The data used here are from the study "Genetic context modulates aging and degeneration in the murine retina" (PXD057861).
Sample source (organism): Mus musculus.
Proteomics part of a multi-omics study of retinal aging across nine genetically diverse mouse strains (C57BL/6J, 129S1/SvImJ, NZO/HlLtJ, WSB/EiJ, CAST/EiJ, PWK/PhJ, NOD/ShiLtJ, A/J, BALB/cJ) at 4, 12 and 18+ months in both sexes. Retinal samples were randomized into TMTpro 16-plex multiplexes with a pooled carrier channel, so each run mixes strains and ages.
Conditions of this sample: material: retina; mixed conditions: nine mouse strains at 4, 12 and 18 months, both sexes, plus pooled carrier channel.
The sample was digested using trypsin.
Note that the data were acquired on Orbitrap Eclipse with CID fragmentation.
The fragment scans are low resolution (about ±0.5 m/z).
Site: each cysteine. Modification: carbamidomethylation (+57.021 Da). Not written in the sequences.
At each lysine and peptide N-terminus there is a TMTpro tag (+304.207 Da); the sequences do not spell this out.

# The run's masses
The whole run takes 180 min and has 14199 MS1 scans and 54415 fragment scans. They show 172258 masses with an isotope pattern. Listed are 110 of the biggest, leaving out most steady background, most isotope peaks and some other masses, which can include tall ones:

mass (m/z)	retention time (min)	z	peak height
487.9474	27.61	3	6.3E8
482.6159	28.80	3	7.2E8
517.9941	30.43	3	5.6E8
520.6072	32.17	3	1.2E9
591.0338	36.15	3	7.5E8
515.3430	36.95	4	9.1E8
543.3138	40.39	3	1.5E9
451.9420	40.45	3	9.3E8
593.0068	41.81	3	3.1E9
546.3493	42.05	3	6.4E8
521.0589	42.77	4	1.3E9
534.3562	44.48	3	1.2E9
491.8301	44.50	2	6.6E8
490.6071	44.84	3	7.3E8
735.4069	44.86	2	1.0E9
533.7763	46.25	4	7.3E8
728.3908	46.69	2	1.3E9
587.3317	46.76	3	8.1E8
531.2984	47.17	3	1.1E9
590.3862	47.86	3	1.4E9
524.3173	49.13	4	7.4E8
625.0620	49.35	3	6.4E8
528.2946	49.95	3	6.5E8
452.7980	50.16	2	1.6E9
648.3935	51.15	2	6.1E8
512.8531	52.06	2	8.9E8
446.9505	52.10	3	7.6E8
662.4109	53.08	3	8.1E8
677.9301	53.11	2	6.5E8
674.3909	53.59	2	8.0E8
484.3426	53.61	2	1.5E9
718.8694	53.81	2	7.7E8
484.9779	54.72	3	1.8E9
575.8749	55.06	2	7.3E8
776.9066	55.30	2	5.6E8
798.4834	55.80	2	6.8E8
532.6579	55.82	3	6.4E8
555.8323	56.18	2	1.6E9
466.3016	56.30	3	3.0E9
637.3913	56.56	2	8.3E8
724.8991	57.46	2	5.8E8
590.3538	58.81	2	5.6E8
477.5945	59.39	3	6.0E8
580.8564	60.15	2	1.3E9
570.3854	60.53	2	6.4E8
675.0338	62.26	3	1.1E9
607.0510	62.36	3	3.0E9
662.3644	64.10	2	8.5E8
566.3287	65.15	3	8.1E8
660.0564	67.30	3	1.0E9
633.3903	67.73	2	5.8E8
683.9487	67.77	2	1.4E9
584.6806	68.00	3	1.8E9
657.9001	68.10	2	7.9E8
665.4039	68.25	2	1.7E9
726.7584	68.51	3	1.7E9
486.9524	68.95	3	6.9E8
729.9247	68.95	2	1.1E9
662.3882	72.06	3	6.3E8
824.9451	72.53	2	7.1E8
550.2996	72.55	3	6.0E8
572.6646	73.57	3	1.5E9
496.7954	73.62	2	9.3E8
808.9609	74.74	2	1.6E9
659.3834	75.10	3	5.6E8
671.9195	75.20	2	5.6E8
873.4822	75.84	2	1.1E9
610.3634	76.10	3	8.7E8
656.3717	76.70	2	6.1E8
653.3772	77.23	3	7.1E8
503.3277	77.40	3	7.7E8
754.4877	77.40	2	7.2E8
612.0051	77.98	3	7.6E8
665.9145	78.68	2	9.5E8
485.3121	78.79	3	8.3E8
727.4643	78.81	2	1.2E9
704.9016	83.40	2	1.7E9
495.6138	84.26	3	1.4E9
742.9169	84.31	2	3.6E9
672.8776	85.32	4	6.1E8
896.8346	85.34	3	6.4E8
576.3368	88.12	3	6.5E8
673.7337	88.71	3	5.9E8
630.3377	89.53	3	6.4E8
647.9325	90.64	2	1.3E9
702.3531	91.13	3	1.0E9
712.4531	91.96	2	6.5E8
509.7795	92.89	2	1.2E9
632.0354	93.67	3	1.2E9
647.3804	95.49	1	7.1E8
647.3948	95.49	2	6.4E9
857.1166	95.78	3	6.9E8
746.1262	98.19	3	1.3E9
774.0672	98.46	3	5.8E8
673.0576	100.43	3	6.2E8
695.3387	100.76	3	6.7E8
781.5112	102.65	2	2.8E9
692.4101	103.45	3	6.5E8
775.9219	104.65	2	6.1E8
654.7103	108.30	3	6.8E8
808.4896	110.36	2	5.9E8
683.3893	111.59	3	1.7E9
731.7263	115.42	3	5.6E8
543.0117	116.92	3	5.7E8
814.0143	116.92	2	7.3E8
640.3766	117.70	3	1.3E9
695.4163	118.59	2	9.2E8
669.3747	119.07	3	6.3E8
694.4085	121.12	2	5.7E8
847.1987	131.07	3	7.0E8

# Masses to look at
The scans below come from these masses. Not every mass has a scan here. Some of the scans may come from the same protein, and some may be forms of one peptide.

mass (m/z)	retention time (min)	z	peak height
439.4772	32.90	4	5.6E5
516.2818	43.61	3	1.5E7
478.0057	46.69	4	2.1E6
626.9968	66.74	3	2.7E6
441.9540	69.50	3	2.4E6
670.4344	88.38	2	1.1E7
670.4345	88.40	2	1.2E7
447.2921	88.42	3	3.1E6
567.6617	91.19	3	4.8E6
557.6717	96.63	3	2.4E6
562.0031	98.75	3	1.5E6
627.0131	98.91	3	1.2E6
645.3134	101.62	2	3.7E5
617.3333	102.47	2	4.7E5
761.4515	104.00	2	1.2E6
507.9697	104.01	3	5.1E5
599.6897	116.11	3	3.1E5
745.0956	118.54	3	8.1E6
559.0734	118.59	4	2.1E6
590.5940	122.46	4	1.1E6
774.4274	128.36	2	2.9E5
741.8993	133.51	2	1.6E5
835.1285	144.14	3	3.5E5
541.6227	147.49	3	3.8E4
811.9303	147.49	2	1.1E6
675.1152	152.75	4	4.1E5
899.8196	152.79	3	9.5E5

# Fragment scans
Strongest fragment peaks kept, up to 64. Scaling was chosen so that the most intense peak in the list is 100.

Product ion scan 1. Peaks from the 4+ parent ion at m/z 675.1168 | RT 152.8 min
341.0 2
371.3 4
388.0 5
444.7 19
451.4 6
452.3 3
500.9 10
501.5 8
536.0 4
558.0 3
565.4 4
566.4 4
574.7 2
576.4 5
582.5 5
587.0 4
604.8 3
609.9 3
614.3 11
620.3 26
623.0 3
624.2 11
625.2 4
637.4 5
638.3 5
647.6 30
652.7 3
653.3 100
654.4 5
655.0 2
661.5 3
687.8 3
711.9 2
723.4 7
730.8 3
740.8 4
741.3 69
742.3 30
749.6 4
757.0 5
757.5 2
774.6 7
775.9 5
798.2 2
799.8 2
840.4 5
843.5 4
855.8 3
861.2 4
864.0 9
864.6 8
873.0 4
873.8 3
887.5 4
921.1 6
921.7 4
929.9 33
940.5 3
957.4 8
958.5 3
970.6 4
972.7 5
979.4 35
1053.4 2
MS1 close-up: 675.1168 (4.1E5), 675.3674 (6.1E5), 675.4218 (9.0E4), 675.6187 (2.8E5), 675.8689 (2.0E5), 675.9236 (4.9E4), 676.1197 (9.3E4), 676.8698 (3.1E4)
Candidate sequences:
1) LDQILLNGNNITMLVPGGEGPEV (fairly high)
Explained peaks:
- 444.7: b5(2+)
- 500.9: b6(2+)
- 661.5: b3
- 723.4: y8-H2O
- 741.3: y8
- 742.3: y8+i
- 774.6: b4
- 840.4: y9
- 864.0: b13-H2O(2+)
- 887.5: b5
- 929.9: b14(2+)
- 979.4: b15(2+)

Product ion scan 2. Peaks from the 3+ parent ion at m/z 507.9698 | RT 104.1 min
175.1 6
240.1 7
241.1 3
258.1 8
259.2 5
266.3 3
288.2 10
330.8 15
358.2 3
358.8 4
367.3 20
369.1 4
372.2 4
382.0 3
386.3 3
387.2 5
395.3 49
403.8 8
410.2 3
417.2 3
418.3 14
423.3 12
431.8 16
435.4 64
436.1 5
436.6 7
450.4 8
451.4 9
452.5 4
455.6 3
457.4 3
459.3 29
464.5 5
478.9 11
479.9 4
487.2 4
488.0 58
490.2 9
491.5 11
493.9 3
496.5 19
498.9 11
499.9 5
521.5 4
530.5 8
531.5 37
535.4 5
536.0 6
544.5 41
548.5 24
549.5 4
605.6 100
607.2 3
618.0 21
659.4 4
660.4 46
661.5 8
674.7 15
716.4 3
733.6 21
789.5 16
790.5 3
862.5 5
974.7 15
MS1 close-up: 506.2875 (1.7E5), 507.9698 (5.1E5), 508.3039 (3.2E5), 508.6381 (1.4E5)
Candidate sequences:
1) LLEEQGIFLR (high)
Explained peaks:
- 288.2: y2
- 330.8: b3(2+)
- 367.3: y6(2+)
- 395.3: b4(2+)
- 418.3: b1
- 431.8: y7(2+)
- 435.4: y3
- 459.3: b5(2+)
- 478.9: b6-H2O(2+)
- 488.0: b6(2+)
- 496.5: y8(2+)
- 530.5: y4-H2O
- 531.5: b2
- 544.5: b7(2+)
- 548.5: y4
- 549.5: y4+i
- 605.6: y5
- 618.0: b8(2+)
- 660.4: b3
- 661.5: b3+i
- 674.7: b9(2+)
- 733.6: y6
- 789.5: b4
- 790.5: b4+i
- 862.5: y7
- 974.7: b6

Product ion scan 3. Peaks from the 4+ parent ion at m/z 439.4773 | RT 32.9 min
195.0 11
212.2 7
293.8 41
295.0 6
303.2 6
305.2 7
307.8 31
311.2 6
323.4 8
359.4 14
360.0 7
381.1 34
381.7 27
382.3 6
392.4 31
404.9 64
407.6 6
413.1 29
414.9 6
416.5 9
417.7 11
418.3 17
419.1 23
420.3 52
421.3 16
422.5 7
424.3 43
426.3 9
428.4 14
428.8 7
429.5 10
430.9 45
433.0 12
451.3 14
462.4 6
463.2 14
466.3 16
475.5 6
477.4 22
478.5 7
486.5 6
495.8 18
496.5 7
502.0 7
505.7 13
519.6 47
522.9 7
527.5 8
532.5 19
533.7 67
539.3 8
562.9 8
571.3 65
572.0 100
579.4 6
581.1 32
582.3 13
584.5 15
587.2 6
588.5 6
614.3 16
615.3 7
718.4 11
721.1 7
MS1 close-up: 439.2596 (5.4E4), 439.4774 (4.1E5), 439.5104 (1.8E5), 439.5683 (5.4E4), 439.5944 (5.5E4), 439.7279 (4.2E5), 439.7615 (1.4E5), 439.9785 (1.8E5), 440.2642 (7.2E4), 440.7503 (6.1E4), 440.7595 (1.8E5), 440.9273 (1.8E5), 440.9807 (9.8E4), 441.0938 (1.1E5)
Candidate sequences:
1) DGHPNVLHDYQR (high)
Explained peaks:
- 303.2: y2
- 307.8: b3(2+)
- 392.4: a1 or b8(3+)
- 416.5: y6(2+)
- 420.3: b1
- 421.3: b1+i
- 430.9: b9(3+)
- 463.2: b6(2+)
- 466.3: y3
- 477.4: b2
- 478.5: b2+i
- 519.6: b7(2+)
- 522.9: y8(2+)
- 571.3: y9(2+)
- 581.1: y4
- 614.3: b3
- 615.3: b3+i
- 718.4: y5

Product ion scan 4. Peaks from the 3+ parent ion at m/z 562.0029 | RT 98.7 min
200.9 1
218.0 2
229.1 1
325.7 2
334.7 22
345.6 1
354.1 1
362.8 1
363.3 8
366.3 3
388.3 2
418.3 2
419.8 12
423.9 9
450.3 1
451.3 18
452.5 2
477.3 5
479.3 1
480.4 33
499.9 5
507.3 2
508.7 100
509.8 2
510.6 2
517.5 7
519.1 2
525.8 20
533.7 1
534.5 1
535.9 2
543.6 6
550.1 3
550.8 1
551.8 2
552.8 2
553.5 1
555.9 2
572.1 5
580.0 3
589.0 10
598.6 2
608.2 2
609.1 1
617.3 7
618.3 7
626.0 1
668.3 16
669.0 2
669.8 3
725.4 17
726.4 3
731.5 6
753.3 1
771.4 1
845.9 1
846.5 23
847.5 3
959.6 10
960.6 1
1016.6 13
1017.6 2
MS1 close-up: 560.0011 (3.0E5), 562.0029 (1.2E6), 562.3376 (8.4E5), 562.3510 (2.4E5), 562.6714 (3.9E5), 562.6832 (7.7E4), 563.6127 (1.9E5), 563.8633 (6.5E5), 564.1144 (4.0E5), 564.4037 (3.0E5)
Candidate sequences:
1) ITVLDLGCGK (high)
Explained peaks:
- 334.7: y3(2+)
- 363.3: y4(2+)
- 366.3: b4(2+)
- 419.8: y5(2+)
- 423.9: b5(2+)
- 451.3: y1
- 452.5: y1+i
- 477.3: y6(2+)
- 480.4: b6(2+)
- 499.9: b7-H2O(2+)
- 508.7: b7(2+)
- 580.0: b8-H2O(2+)
- 589.0: b8(2+)
- 617.3: b9(2+)
- 618.3: b3
- 668.3: y3
- 725.4: y4
- 726.4: y4+i
- 731.5: b4
- 846.5: b5
- 847.5: b5+i
- 959.6: b6
- 960.6: b6+i
- 1016.6: b7
- 1017.6: b7+i

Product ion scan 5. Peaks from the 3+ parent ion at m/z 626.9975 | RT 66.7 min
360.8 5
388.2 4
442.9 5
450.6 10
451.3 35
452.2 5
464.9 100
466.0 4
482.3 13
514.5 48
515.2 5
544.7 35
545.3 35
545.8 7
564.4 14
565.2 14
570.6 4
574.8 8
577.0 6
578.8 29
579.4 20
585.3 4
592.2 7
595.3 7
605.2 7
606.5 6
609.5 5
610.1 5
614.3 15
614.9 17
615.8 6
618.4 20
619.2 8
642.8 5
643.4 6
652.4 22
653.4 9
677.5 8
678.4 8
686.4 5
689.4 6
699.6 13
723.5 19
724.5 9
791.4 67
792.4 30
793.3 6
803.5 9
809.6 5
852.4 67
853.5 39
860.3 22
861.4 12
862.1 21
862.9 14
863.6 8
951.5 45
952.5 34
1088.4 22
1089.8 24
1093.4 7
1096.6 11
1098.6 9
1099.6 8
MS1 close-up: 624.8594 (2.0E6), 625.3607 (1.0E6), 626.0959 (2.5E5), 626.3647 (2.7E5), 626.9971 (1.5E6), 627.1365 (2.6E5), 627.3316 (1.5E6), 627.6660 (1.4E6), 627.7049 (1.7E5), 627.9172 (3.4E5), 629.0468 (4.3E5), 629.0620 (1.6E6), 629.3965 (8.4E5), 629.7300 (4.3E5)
Candidate sequences:
1) GFNPAHVEAGLYGSR (high)
Explained peaks:
- 464.9: b6(2+)
- 482.3: y4
- 514.5: b7(2+)
- 544.7: y10(2+)
- 578.8: b8(2+)
- 595.3: y5
- 614.3: b9(2+)
- 642.8: b10(2+)
- 652.4: y6
- 653.4: y6+i
- 699.6: b11(2+)
- 723.5: y7
- 724.5: y7+i
- 791.4: b5
- 792.4: b5+i
- 809.6: b13(2+)
- 852.4: y8
- 853.5: y8+i
- 951.5: y9
- 952.5: y9+i
- 1088.4: y10

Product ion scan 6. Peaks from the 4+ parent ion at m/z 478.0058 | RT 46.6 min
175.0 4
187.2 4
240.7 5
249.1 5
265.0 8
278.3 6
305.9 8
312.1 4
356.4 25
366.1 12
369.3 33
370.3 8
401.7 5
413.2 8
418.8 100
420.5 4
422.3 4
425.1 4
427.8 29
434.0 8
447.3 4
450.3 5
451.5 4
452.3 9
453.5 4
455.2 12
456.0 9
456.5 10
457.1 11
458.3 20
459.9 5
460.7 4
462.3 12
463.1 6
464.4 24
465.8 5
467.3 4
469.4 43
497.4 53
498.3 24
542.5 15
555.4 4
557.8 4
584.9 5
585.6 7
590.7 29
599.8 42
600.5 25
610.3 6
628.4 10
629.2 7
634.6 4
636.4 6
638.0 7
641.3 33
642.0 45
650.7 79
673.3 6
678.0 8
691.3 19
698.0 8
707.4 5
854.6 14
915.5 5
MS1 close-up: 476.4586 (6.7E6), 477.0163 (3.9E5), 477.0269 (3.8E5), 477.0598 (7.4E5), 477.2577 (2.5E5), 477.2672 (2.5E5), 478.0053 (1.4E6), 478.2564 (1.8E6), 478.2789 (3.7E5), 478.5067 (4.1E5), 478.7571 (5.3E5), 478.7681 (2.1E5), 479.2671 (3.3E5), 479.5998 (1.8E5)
Candidate sequences:
1) LHSCLPADTLQGHR (high)
Explained peaks:
- 312.1: y2
- 356.4: y6(2+)
- 369.3: y3
- 370.3: y3+i
- 452.3: y12(3+)
- 458.3: b5(2+)
- 497.4: y4
- 498.3: y4+i
- 542.5: b7(2+)
- 555.4: b2
- 599.8: b8(2+)
- 610.3: y5
- 634.6: y11(2+)
- 650.7: b9(2+)
- 678.0: y12(2+)
- 915.5: b5

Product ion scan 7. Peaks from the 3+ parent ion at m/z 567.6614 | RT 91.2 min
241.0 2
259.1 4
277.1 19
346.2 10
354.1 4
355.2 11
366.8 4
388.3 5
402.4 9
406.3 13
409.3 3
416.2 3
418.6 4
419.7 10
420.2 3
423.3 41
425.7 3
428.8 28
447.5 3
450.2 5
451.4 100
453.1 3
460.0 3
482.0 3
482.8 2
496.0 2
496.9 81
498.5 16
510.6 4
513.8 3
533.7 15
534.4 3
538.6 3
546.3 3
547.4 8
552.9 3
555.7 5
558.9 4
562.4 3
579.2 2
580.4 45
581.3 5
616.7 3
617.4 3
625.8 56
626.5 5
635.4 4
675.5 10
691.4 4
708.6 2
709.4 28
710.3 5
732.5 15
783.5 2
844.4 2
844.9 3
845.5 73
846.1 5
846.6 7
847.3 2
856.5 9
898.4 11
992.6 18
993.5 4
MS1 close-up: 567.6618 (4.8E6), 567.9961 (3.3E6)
Candidate sequences:
1) EIQGLFEEK (high)
Explained peaks:
- 355.2: y3(2+)
- 366.8: b4(2+)
- 406.3: a1
- 423.3: b5(2+)
- 428.8: y4(2+)
- 451.4: y1
- 496.9: b6(2+)
- 513.8: y6(2+)
- 547.4: b2
- 562.4: y2-H2O
- 580.4: y2
- 581.3: y2+i
- 625.8: b8(2+)
- 675.5: b3
- 691.4: y3-H2O
- 709.4: y3
- 710.3: y3+i
- 732.5: b4
- 845.5: b5
- 856.5: y4
- 992.6: b6
- 993.5: b6+i

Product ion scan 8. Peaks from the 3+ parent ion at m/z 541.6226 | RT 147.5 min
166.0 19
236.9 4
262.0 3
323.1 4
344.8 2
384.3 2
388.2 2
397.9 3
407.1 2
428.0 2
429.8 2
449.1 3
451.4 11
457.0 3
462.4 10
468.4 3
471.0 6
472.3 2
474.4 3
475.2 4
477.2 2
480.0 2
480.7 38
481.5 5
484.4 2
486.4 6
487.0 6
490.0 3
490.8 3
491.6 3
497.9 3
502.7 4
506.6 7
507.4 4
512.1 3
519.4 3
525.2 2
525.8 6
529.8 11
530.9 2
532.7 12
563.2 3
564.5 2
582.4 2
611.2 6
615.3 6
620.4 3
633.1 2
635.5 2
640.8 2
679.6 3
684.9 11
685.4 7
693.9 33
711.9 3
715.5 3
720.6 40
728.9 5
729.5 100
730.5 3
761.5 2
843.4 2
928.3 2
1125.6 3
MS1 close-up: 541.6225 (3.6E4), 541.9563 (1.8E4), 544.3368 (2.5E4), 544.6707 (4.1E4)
Candidate sequences:
1) YFPTQALNFAF (high)
Explained peaks:
- 166.0: y1
- 384.3: y3
- 462.4: b5-H2O(2+)
- 468.4: b1
- 615.3: b2
- 620.4: b8(2+)
- 684.9: b9-H2O(2+)
- 693.9: b9(2+)
- 720.6: b10-H2O(2+)
- 729.5: b10(2+)
- 1125.6: b7

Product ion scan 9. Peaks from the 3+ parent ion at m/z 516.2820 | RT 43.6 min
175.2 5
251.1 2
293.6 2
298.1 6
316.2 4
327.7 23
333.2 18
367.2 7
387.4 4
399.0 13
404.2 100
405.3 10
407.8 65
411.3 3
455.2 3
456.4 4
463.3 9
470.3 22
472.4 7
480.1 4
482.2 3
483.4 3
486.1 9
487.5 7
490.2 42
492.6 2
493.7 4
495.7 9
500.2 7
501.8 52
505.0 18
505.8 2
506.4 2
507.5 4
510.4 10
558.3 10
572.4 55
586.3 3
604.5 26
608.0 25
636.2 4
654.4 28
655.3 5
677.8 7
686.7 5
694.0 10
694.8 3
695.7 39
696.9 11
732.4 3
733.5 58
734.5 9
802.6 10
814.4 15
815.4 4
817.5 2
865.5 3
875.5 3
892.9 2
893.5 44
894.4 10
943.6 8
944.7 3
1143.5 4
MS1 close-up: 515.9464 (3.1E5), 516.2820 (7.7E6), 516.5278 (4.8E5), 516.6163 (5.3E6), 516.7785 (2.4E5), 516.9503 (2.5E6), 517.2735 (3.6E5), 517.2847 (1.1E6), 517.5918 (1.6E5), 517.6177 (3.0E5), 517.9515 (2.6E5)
Candidate sequences:
1) VTVECHIAGTR (high)
Explained peaks:
- 175.2: y1
- 316.2: y3-NH3
- 327.7: y6(2+)
- 333.2: y3
- 404.2: y4
- 405.3: y4+i
- 407.8: y7(2+)
- 463.3: y8-H2O(2+)
- 472.4: y8(2+)
- 510.4: precursor-H2O(3+)
- 572.4: y10(2+) or b7(2+)
- 586.3: b3-H2O
- 604.5: b3
- 608.0: b8(2+)
- 654.4: y6
- 655.3: y6+i
- 677.8: b10-H2O(2+)
- 733.5: b4
- 734.5: b4+i
- 814.4: y7
- 815.4: y7+i
- 875.5: b5-H2O
- 893.5: b5
- 894.4: b5+i
- 943.6: y8
- 944.7: y8+i
- 1143.5: y10

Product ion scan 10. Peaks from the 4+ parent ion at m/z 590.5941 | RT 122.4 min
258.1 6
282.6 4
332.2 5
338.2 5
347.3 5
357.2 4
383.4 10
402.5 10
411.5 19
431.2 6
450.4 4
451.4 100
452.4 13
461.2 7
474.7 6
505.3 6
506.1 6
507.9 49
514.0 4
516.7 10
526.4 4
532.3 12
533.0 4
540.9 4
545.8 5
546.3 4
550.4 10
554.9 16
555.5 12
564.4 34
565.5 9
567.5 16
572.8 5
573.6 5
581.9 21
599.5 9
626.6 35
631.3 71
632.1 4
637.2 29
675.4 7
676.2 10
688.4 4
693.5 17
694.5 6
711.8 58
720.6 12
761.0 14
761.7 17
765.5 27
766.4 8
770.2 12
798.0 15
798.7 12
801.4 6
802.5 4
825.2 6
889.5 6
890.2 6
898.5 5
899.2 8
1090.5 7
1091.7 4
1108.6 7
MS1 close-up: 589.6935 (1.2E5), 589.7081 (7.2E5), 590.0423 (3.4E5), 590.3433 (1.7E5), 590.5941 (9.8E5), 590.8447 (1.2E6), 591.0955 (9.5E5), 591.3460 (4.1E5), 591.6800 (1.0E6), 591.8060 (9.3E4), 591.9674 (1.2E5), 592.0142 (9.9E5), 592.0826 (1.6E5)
Candidate sequences:
1) YVPTPFVPYAVQELK (high)
Explained peaks:
- 347.3: y3(2+)
- 383.4: b4(2+)
- 411.5: y4(2+)
- 451.4: y1
- 452.4: y1+i
- 554.9: b7(2+)
- 564.4: y2
- 565.5: y2+i
- 567.5: b2
- 626.6: y8(2+)
- 675.4: y3-H2O
- 676.2: y9(2+) or b9-H2O(2+)
- 693.5: y3
- 694.5: y3+i
- 711.8: b10-H2O(2+)
- 720.6: b10(2+)
- 761.0: b11-H2O(2+)
- 765.5: b4
- 766.4: b4+i
- 770.2: b11(2+)
- 798.0: y11(2+)
- 889.5: b13-H2O(2+)
- 1108.6: b7

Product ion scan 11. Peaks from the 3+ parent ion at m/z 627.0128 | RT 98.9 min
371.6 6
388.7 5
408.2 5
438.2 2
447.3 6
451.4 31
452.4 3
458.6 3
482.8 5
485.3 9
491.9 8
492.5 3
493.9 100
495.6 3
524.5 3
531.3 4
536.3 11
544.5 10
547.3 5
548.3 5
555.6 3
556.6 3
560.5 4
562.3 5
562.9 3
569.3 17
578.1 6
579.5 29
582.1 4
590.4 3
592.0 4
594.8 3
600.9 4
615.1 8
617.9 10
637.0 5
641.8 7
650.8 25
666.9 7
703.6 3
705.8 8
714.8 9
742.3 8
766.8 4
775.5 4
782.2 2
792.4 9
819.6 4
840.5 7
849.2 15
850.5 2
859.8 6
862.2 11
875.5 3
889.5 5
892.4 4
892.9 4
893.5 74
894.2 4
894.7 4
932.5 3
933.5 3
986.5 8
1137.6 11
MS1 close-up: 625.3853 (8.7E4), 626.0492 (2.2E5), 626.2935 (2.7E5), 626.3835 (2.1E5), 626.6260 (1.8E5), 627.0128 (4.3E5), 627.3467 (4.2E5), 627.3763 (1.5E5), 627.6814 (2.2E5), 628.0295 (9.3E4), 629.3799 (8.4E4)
Candidate sequences:
1) VDSWTPFYQK (high)
Explained peaks:
- 447.3: b5(2+)
- 451.4: y1
- 452.4: y1+i
- 485.3: y5-NH3(2+) or y5-H2O(2+)
- 493.9: y5(2+)
- 544.5: y6(2+)
- 569.3: b7(2+)
- 579.5: y2
- 650.8: b8(2+)
- 714.8: b9(2+)
- 742.3: y3
- 792.4: b4
- 875.5: b5-H2O
- 889.5: y4
- 893.5: b5
- 986.5: y5
- 1137.6: b7

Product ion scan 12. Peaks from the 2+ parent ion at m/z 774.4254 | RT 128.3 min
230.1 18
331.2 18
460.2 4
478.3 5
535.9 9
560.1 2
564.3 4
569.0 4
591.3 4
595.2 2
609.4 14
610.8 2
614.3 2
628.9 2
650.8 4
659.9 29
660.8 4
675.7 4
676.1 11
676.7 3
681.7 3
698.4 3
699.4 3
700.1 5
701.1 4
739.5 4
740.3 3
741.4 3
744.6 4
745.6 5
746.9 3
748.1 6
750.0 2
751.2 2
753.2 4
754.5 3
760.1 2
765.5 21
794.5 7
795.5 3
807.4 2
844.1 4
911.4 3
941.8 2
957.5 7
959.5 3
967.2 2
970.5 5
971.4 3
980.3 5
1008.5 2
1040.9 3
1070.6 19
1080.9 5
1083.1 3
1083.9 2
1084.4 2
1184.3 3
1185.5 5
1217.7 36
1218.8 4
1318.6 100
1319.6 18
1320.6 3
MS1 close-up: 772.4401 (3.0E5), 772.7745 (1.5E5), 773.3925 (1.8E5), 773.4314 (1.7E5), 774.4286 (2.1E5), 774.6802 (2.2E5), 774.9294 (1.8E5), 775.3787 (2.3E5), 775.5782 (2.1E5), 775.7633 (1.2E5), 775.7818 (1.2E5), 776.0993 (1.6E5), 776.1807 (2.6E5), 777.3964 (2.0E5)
Candidate sequences:
1) GVAYVYLFTPN (high)
Explained peaks:
- 230.1: y2
- 331.2: y3
- 460.2: y4-H2O
- 478.3: y4
- 591.3: y5
- 765.5: precursor-H2O(2+)
- 794.5: b5
- 795.5: b5+i
- 957.5: b6
- 1070.6: b7
- 1217.7: b8
- 1218.8: b8+i
- 1318.6: b9
- 1319.6: b9+i

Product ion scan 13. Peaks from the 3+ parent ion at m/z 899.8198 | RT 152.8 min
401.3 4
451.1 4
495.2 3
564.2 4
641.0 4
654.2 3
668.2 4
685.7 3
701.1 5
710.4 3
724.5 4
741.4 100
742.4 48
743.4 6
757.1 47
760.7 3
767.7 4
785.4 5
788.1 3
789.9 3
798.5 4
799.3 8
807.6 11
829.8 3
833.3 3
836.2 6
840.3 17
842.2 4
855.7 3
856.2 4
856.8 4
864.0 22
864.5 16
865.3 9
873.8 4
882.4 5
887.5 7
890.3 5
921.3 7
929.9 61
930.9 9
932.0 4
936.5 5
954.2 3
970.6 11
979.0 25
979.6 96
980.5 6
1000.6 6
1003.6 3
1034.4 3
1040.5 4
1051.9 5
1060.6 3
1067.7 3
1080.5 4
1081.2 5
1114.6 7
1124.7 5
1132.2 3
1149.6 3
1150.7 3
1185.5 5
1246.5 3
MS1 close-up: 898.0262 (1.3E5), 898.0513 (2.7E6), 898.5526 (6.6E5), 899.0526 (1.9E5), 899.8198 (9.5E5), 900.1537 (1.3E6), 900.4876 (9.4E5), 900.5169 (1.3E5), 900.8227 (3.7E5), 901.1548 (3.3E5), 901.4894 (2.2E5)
The same neutral mass as scan 1, at another charge and at about the same time. Shared peaks include that scan's b5, b14(2+), b15(2+), y8 and y9.
Candidate sequences:
1) LDQILLNGNNITMLVPGGEGPEV (fairly high)
Explained peaks:
- 401.3: y4
- 741.4: y8
- 742.4: y8+i
- 757.1: b11(2+)
- 807.6: b12(2+)
- 840.3: y9
- 864.0: b13-H2O(2+)
- 887.5: b5
- 929.9: b14(2+)
- 979.0: b15(2+)
- 1000.6: b6
- 1114.6: b7
- 1185.5: y12

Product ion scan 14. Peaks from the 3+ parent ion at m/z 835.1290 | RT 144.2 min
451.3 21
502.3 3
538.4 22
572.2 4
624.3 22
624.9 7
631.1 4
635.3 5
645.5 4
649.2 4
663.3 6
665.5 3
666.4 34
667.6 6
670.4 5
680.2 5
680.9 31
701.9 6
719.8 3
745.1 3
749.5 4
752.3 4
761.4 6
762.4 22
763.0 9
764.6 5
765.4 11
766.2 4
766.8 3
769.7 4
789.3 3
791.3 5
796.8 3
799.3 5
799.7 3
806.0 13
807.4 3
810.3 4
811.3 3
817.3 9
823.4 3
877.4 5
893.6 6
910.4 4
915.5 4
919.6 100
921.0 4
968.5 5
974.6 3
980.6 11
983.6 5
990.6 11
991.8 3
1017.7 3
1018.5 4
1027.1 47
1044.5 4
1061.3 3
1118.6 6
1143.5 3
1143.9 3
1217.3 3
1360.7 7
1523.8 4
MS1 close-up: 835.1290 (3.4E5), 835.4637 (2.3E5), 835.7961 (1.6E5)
Candidate sequences:
1) MAEQIIQEIYSQVQSK (high)
Explained peaks:
- 451.3: y1
- 538.4: y2
- 624.3: b8(2+)
- 666.4: y3
- 667.6: y3+i
- 680.9: b9(2+)
- 762.4: b10(2+)
- 765.4: y4
- 766.2: y4+i
- 806.0: b11(2+)
- 893.6: y5
- 919.6: b13(2+)
- 980.6: y6
- 983.6: b14(2+)
- 990.6: b6
- 1027.1: b15(2+)
- 1118.6: b7
- 1360.7: b9
- 1523.8: b10

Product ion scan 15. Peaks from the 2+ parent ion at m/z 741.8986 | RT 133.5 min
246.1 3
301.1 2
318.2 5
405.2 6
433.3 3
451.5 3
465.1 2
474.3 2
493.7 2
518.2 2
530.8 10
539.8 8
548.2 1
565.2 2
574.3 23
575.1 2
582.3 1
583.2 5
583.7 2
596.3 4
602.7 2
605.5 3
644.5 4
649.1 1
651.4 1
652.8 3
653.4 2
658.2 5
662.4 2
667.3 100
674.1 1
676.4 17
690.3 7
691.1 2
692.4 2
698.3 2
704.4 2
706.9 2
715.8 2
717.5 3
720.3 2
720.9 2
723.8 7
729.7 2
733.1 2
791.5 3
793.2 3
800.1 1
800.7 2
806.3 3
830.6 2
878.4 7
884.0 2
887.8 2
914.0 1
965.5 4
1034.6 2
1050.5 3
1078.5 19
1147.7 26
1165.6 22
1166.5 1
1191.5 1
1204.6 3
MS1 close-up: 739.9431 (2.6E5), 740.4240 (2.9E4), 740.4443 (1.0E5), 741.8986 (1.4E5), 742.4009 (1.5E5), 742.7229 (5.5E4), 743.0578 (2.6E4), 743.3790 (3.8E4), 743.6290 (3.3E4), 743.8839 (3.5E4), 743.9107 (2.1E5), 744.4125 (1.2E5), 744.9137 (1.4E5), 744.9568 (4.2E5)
Candidate sequences:
1) QWATSSLSWL (high)
Explained peaks:
- 318.2: y2
- 433.3: b1
- 518.2: y4
- 605.5: y5
- 662.4: a3
- 690.3: b3
- 692.4: y6
- 791.5: b4
- 878.4: b5
- 965.5: b6
- 1050.5: y9
- 1078.5: b7
- 1147.7: b8-H2O
- 1165.6: b8
- 1166.5: b8+i

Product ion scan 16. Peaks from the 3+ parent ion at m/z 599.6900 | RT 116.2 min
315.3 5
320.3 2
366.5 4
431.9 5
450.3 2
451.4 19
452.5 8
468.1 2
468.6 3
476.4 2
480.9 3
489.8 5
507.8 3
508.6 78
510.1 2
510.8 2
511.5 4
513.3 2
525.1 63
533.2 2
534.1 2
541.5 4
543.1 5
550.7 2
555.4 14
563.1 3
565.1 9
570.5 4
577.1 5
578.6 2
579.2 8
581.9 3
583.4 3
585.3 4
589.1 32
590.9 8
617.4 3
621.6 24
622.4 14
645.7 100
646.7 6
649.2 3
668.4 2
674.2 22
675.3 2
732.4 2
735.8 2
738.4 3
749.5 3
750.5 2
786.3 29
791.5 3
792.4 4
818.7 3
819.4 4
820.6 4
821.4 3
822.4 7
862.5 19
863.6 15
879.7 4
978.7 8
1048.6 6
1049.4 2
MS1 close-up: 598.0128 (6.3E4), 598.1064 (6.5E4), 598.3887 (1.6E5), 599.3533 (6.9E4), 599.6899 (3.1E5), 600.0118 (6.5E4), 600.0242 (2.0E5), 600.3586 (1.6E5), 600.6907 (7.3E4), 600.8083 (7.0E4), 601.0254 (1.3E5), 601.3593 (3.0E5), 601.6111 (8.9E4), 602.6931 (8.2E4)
Candidate sequences:
1) FPLEAWQIGK (high)
Explained peaks:
- 451.4: y1
- 508.6: y2
- 525.1: b6(2+)
- 589.1: b7(2+)
- 621.6: y3
- 645.7: b8(2+)
- 674.2: b9(2+)
- 749.5: y4
- 791.5: b4
- 862.5: b5
- 1048.6: b6
- 1049.4: b6+i

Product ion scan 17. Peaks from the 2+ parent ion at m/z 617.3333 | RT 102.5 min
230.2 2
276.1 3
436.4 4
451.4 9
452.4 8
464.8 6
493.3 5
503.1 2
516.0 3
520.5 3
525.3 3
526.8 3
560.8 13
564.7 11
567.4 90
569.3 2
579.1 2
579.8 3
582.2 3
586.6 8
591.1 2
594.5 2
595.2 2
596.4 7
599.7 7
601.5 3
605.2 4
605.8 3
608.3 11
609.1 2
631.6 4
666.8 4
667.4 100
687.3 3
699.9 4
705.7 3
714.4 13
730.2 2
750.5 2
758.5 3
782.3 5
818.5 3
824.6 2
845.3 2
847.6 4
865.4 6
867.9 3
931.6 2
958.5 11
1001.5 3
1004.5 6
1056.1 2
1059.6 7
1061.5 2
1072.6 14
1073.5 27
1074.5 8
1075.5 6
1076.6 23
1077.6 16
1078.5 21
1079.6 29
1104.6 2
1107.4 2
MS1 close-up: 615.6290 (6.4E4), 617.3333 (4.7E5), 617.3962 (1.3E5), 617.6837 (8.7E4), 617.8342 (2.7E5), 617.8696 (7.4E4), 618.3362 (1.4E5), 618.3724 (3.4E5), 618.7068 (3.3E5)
Candidate sequences:
1) FDFPFTR (fairly high)
Explained peaks:
- 276.1: y2
- 567.4: b2
- 608.3: precursor-H2O(2+)
- 667.4: y5
- 714.4: b3
- 958.5: b5
- 1059.6: b6

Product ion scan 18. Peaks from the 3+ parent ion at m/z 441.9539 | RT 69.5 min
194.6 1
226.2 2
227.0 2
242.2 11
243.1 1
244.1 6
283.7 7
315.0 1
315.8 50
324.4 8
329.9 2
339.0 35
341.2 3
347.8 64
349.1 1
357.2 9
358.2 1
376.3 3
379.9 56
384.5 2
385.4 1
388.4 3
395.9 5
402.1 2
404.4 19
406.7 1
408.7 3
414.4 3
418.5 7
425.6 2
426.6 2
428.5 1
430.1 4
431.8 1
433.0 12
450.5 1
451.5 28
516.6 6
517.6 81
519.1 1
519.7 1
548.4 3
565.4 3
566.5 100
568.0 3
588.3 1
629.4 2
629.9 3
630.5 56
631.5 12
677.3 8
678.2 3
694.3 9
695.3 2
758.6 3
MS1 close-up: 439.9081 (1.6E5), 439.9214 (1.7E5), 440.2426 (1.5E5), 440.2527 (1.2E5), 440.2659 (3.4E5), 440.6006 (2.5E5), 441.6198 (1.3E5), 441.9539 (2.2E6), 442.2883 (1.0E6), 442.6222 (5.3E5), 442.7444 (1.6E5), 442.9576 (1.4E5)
Candidate sequences:
1) VILDGAK (medium)
Explained peaks:
- 315.8: b3(2+)
- 347.8: y4(2+)
- 376.3: a1
- 404.4: b1 or y5(2+)
- 451.5: y1
- 517.6: b2
- 630.5: b3
- 631.5: b3+i
- 694.3: y4
- 695.3: y4+i

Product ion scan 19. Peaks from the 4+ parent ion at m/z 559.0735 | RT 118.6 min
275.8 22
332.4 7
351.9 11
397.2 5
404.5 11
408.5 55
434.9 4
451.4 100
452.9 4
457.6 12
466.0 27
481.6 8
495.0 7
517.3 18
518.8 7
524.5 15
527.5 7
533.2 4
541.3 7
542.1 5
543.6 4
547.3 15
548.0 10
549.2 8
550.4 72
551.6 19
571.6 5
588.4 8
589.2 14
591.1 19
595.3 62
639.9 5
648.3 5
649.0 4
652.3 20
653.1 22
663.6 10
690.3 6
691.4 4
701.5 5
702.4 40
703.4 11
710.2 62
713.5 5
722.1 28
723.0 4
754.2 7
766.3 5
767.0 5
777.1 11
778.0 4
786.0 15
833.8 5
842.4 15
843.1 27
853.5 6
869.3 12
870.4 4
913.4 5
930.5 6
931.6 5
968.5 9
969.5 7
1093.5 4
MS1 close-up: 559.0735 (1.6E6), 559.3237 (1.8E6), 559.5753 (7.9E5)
Candidate sequences:
1) VIANLDYSDFQIVK (high)
Explained peaks:
- 275.8: y2(2+)
- 332.4: y3(2+)
- 351.9: b4(2+)
- 404.5: b1
- 408.5: b5(2+)
- 451.4: y1
- 466.0: b6(2+)
- 517.3: b2
- 527.5: y6(2+)
- 547.3: b7(2+)
- 550.4: y2
- 551.6: y2+i
- 588.4: b3
- 591.1: b8(2+)
- 648.3: b9(2+)
- 652.3: y8(2+)
- 663.6: y3
- 702.4: b4
- 703.4: b4+i
- 710.2: y9(2+)
- 722.1: b10(2+)
- 777.1: b11-H2O(2+)
- 786.0: b11(2+)
- 842.4: b12(2+)
- 930.5: b6
- 1093.5: b7

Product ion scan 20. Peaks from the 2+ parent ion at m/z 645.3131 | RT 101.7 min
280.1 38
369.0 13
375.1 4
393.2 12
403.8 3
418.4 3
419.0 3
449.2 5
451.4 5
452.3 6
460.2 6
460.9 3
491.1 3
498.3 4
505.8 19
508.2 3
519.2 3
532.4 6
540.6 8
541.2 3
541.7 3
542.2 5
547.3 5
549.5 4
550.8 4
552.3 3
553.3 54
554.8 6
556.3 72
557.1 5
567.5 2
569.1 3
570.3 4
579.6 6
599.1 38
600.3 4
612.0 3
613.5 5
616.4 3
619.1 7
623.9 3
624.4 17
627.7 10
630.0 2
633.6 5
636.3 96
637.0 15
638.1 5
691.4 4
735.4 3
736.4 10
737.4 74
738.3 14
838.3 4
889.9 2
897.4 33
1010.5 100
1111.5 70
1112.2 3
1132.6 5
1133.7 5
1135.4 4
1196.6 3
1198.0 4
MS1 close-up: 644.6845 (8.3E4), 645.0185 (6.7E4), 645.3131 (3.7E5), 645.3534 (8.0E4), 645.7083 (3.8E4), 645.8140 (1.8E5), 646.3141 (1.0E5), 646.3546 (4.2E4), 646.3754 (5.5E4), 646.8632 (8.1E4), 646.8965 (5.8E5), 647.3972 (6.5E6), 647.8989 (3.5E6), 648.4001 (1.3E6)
Candidate sequences:
1) FDAVCLTC (high)
Explained peaks:
- 280.1: y2
- 375.1: y3-H2O
- 393.2: y3
- 452.3: b1
- 553.3: y4
- 636.3: precursor-H2O(2+)
- 737.4: b4
- 738.3: b4+i
- 838.3: y7
- 897.4: b5
- 1010.5: b6
- 1111.5: b7

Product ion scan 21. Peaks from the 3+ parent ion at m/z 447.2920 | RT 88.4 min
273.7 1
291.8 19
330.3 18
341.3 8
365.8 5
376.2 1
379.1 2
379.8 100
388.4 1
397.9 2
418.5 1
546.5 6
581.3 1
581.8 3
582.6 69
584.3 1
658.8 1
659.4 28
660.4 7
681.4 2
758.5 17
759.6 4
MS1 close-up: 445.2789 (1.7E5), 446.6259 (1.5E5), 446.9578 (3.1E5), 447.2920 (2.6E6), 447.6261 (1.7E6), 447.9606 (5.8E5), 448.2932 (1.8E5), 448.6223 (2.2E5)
Candidate sequences:
1) GVVVVMK (fairly high)
Explained peaks:
- 291.8: y2(2+)
- 330.3: b4(2+)
- 341.3: y3(2+)
- 379.8: b5(2+)
- 582.6: y2
- 659.4: b4
- 660.4: b4+i
- 681.4: y3
- 758.5: b5
- 759.6: b5+i

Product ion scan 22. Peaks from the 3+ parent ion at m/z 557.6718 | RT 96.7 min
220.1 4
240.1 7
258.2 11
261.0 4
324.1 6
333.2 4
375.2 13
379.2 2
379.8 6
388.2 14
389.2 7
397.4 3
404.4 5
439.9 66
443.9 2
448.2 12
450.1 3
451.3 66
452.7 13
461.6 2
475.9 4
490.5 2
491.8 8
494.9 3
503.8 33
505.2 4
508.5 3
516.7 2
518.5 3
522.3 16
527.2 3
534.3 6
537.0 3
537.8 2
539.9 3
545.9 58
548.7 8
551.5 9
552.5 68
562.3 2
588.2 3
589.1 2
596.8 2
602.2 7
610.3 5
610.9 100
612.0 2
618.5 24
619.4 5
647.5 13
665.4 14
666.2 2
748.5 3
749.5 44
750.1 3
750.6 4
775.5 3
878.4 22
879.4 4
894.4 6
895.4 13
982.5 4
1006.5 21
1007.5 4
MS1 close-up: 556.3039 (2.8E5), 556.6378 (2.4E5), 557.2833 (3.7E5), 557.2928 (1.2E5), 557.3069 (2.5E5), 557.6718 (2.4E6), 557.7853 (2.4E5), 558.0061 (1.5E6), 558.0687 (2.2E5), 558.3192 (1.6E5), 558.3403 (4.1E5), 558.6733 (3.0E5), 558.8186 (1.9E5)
Candidate sequences:
1) VTLMEQLTK (high)
Explained peaks:
- 333.2: y3(2+)
- 375.2: b4(2+)
- 388.2: y4-H2O(2+)
- 397.4: y4(2+)
- 439.9: b5(2+)
- 451.3: y1
- 452.7: y5-H2O(2+)
- 503.8: b6(2+)
- 505.2: b2
- 527.2: y6(2+)
- 534.3: y2-H2O
- 551.5: b7-H2O(2+)
- 552.5: y2
- 610.9: b8(2+)
- 618.5: b3
- 619.4: b3+i
- 647.5: y3-H2O
- 665.4: y3
- 749.5: b4
- 775.5: y4-H2O
- 878.4: b5
- 879.4: b5+i
- 1006.5: b6
- 1007.5: b6+i

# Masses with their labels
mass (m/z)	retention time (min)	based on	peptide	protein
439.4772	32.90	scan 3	DGHPNVLHDYQR	Hip1r
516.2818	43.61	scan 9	VTVECHIAGTR	Atp1b3
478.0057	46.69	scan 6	LHSCLPADTLQGHR	Hip1r (or a close relative)
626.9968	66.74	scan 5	GFNPAHVEAGLYGSR	Selenbp1 (or a close relative)
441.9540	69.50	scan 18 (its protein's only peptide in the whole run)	VILDGAK (uncertain)	Jag1, if the peptide is right (rests on one peptide)
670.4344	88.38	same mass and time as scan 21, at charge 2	GVVVVMK	Rpl28
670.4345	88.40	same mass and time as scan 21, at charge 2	GVVVVMK	Rpl28
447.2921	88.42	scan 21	GVVVVMK	Rpl28
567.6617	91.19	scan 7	EIQGLFEEK	Map2
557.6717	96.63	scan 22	VTLMEQLTK	Pgm2l1
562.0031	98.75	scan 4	ITVLDLGCGK	Rnmt
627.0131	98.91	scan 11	VDSWTPFYQK	Cntnap1
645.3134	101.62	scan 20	FDAVCLTC	Sae1
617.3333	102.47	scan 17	FDFPFTR	Ubr4
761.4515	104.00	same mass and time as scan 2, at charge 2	LLEEQGIFLR	Ubr4
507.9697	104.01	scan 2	LLEEQGIFLR	Ubr4
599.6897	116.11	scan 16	FPLEAWQIGK	Ddt
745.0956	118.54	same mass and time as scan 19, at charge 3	VIANLDYSDFQIVK	Acyp1
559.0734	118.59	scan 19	VIANLDYSDFQIVK	Acyp1
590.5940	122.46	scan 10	YVPTPFVPYAVQELK	Pgm2l1
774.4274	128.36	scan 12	GVAYVYLFTPN	Tdrd7
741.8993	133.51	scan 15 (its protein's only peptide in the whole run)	QWATSSLSWL	Orc4 (rests on one peptide)
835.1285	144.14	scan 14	MAEQIIQEIYSQVQSK	Tkt
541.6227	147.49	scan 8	YFPTQALNFAF	Slc25a4 (or a close relative)
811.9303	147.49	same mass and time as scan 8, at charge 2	YFPTQALNFAF	Slc25a4 (or a close relative)
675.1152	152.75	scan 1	LDQILLNGNNITMLVPGGEGPEV	Lsm5
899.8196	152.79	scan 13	LDQILLNGNNITMLVPGGEGPEV	Lsm5

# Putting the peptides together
- Scans 2 and 17: 2 peptides of E3 ubiquitin-protein ligase UBR4 (Ubr4, A2AN08). These scans cover residues 2383-2389 and 3240-3249 of its 5180 residues.
- Scans 3 and 6: 2 peptides of Huntingtin-interacting protein 1-related protein (Hip1r, Q9JKY5). These scans cover residues 96-107 and 237-250 of its 1068 residues. 1 of the peptides could also come from a close relative.
- Scans 10 and 22: 2 peptides of Glucose 1,6-bisphosphate synthase (Pgm2l1, Q8CAA7). These scans cover residues 151-165 and 468-476 of its 621 residues.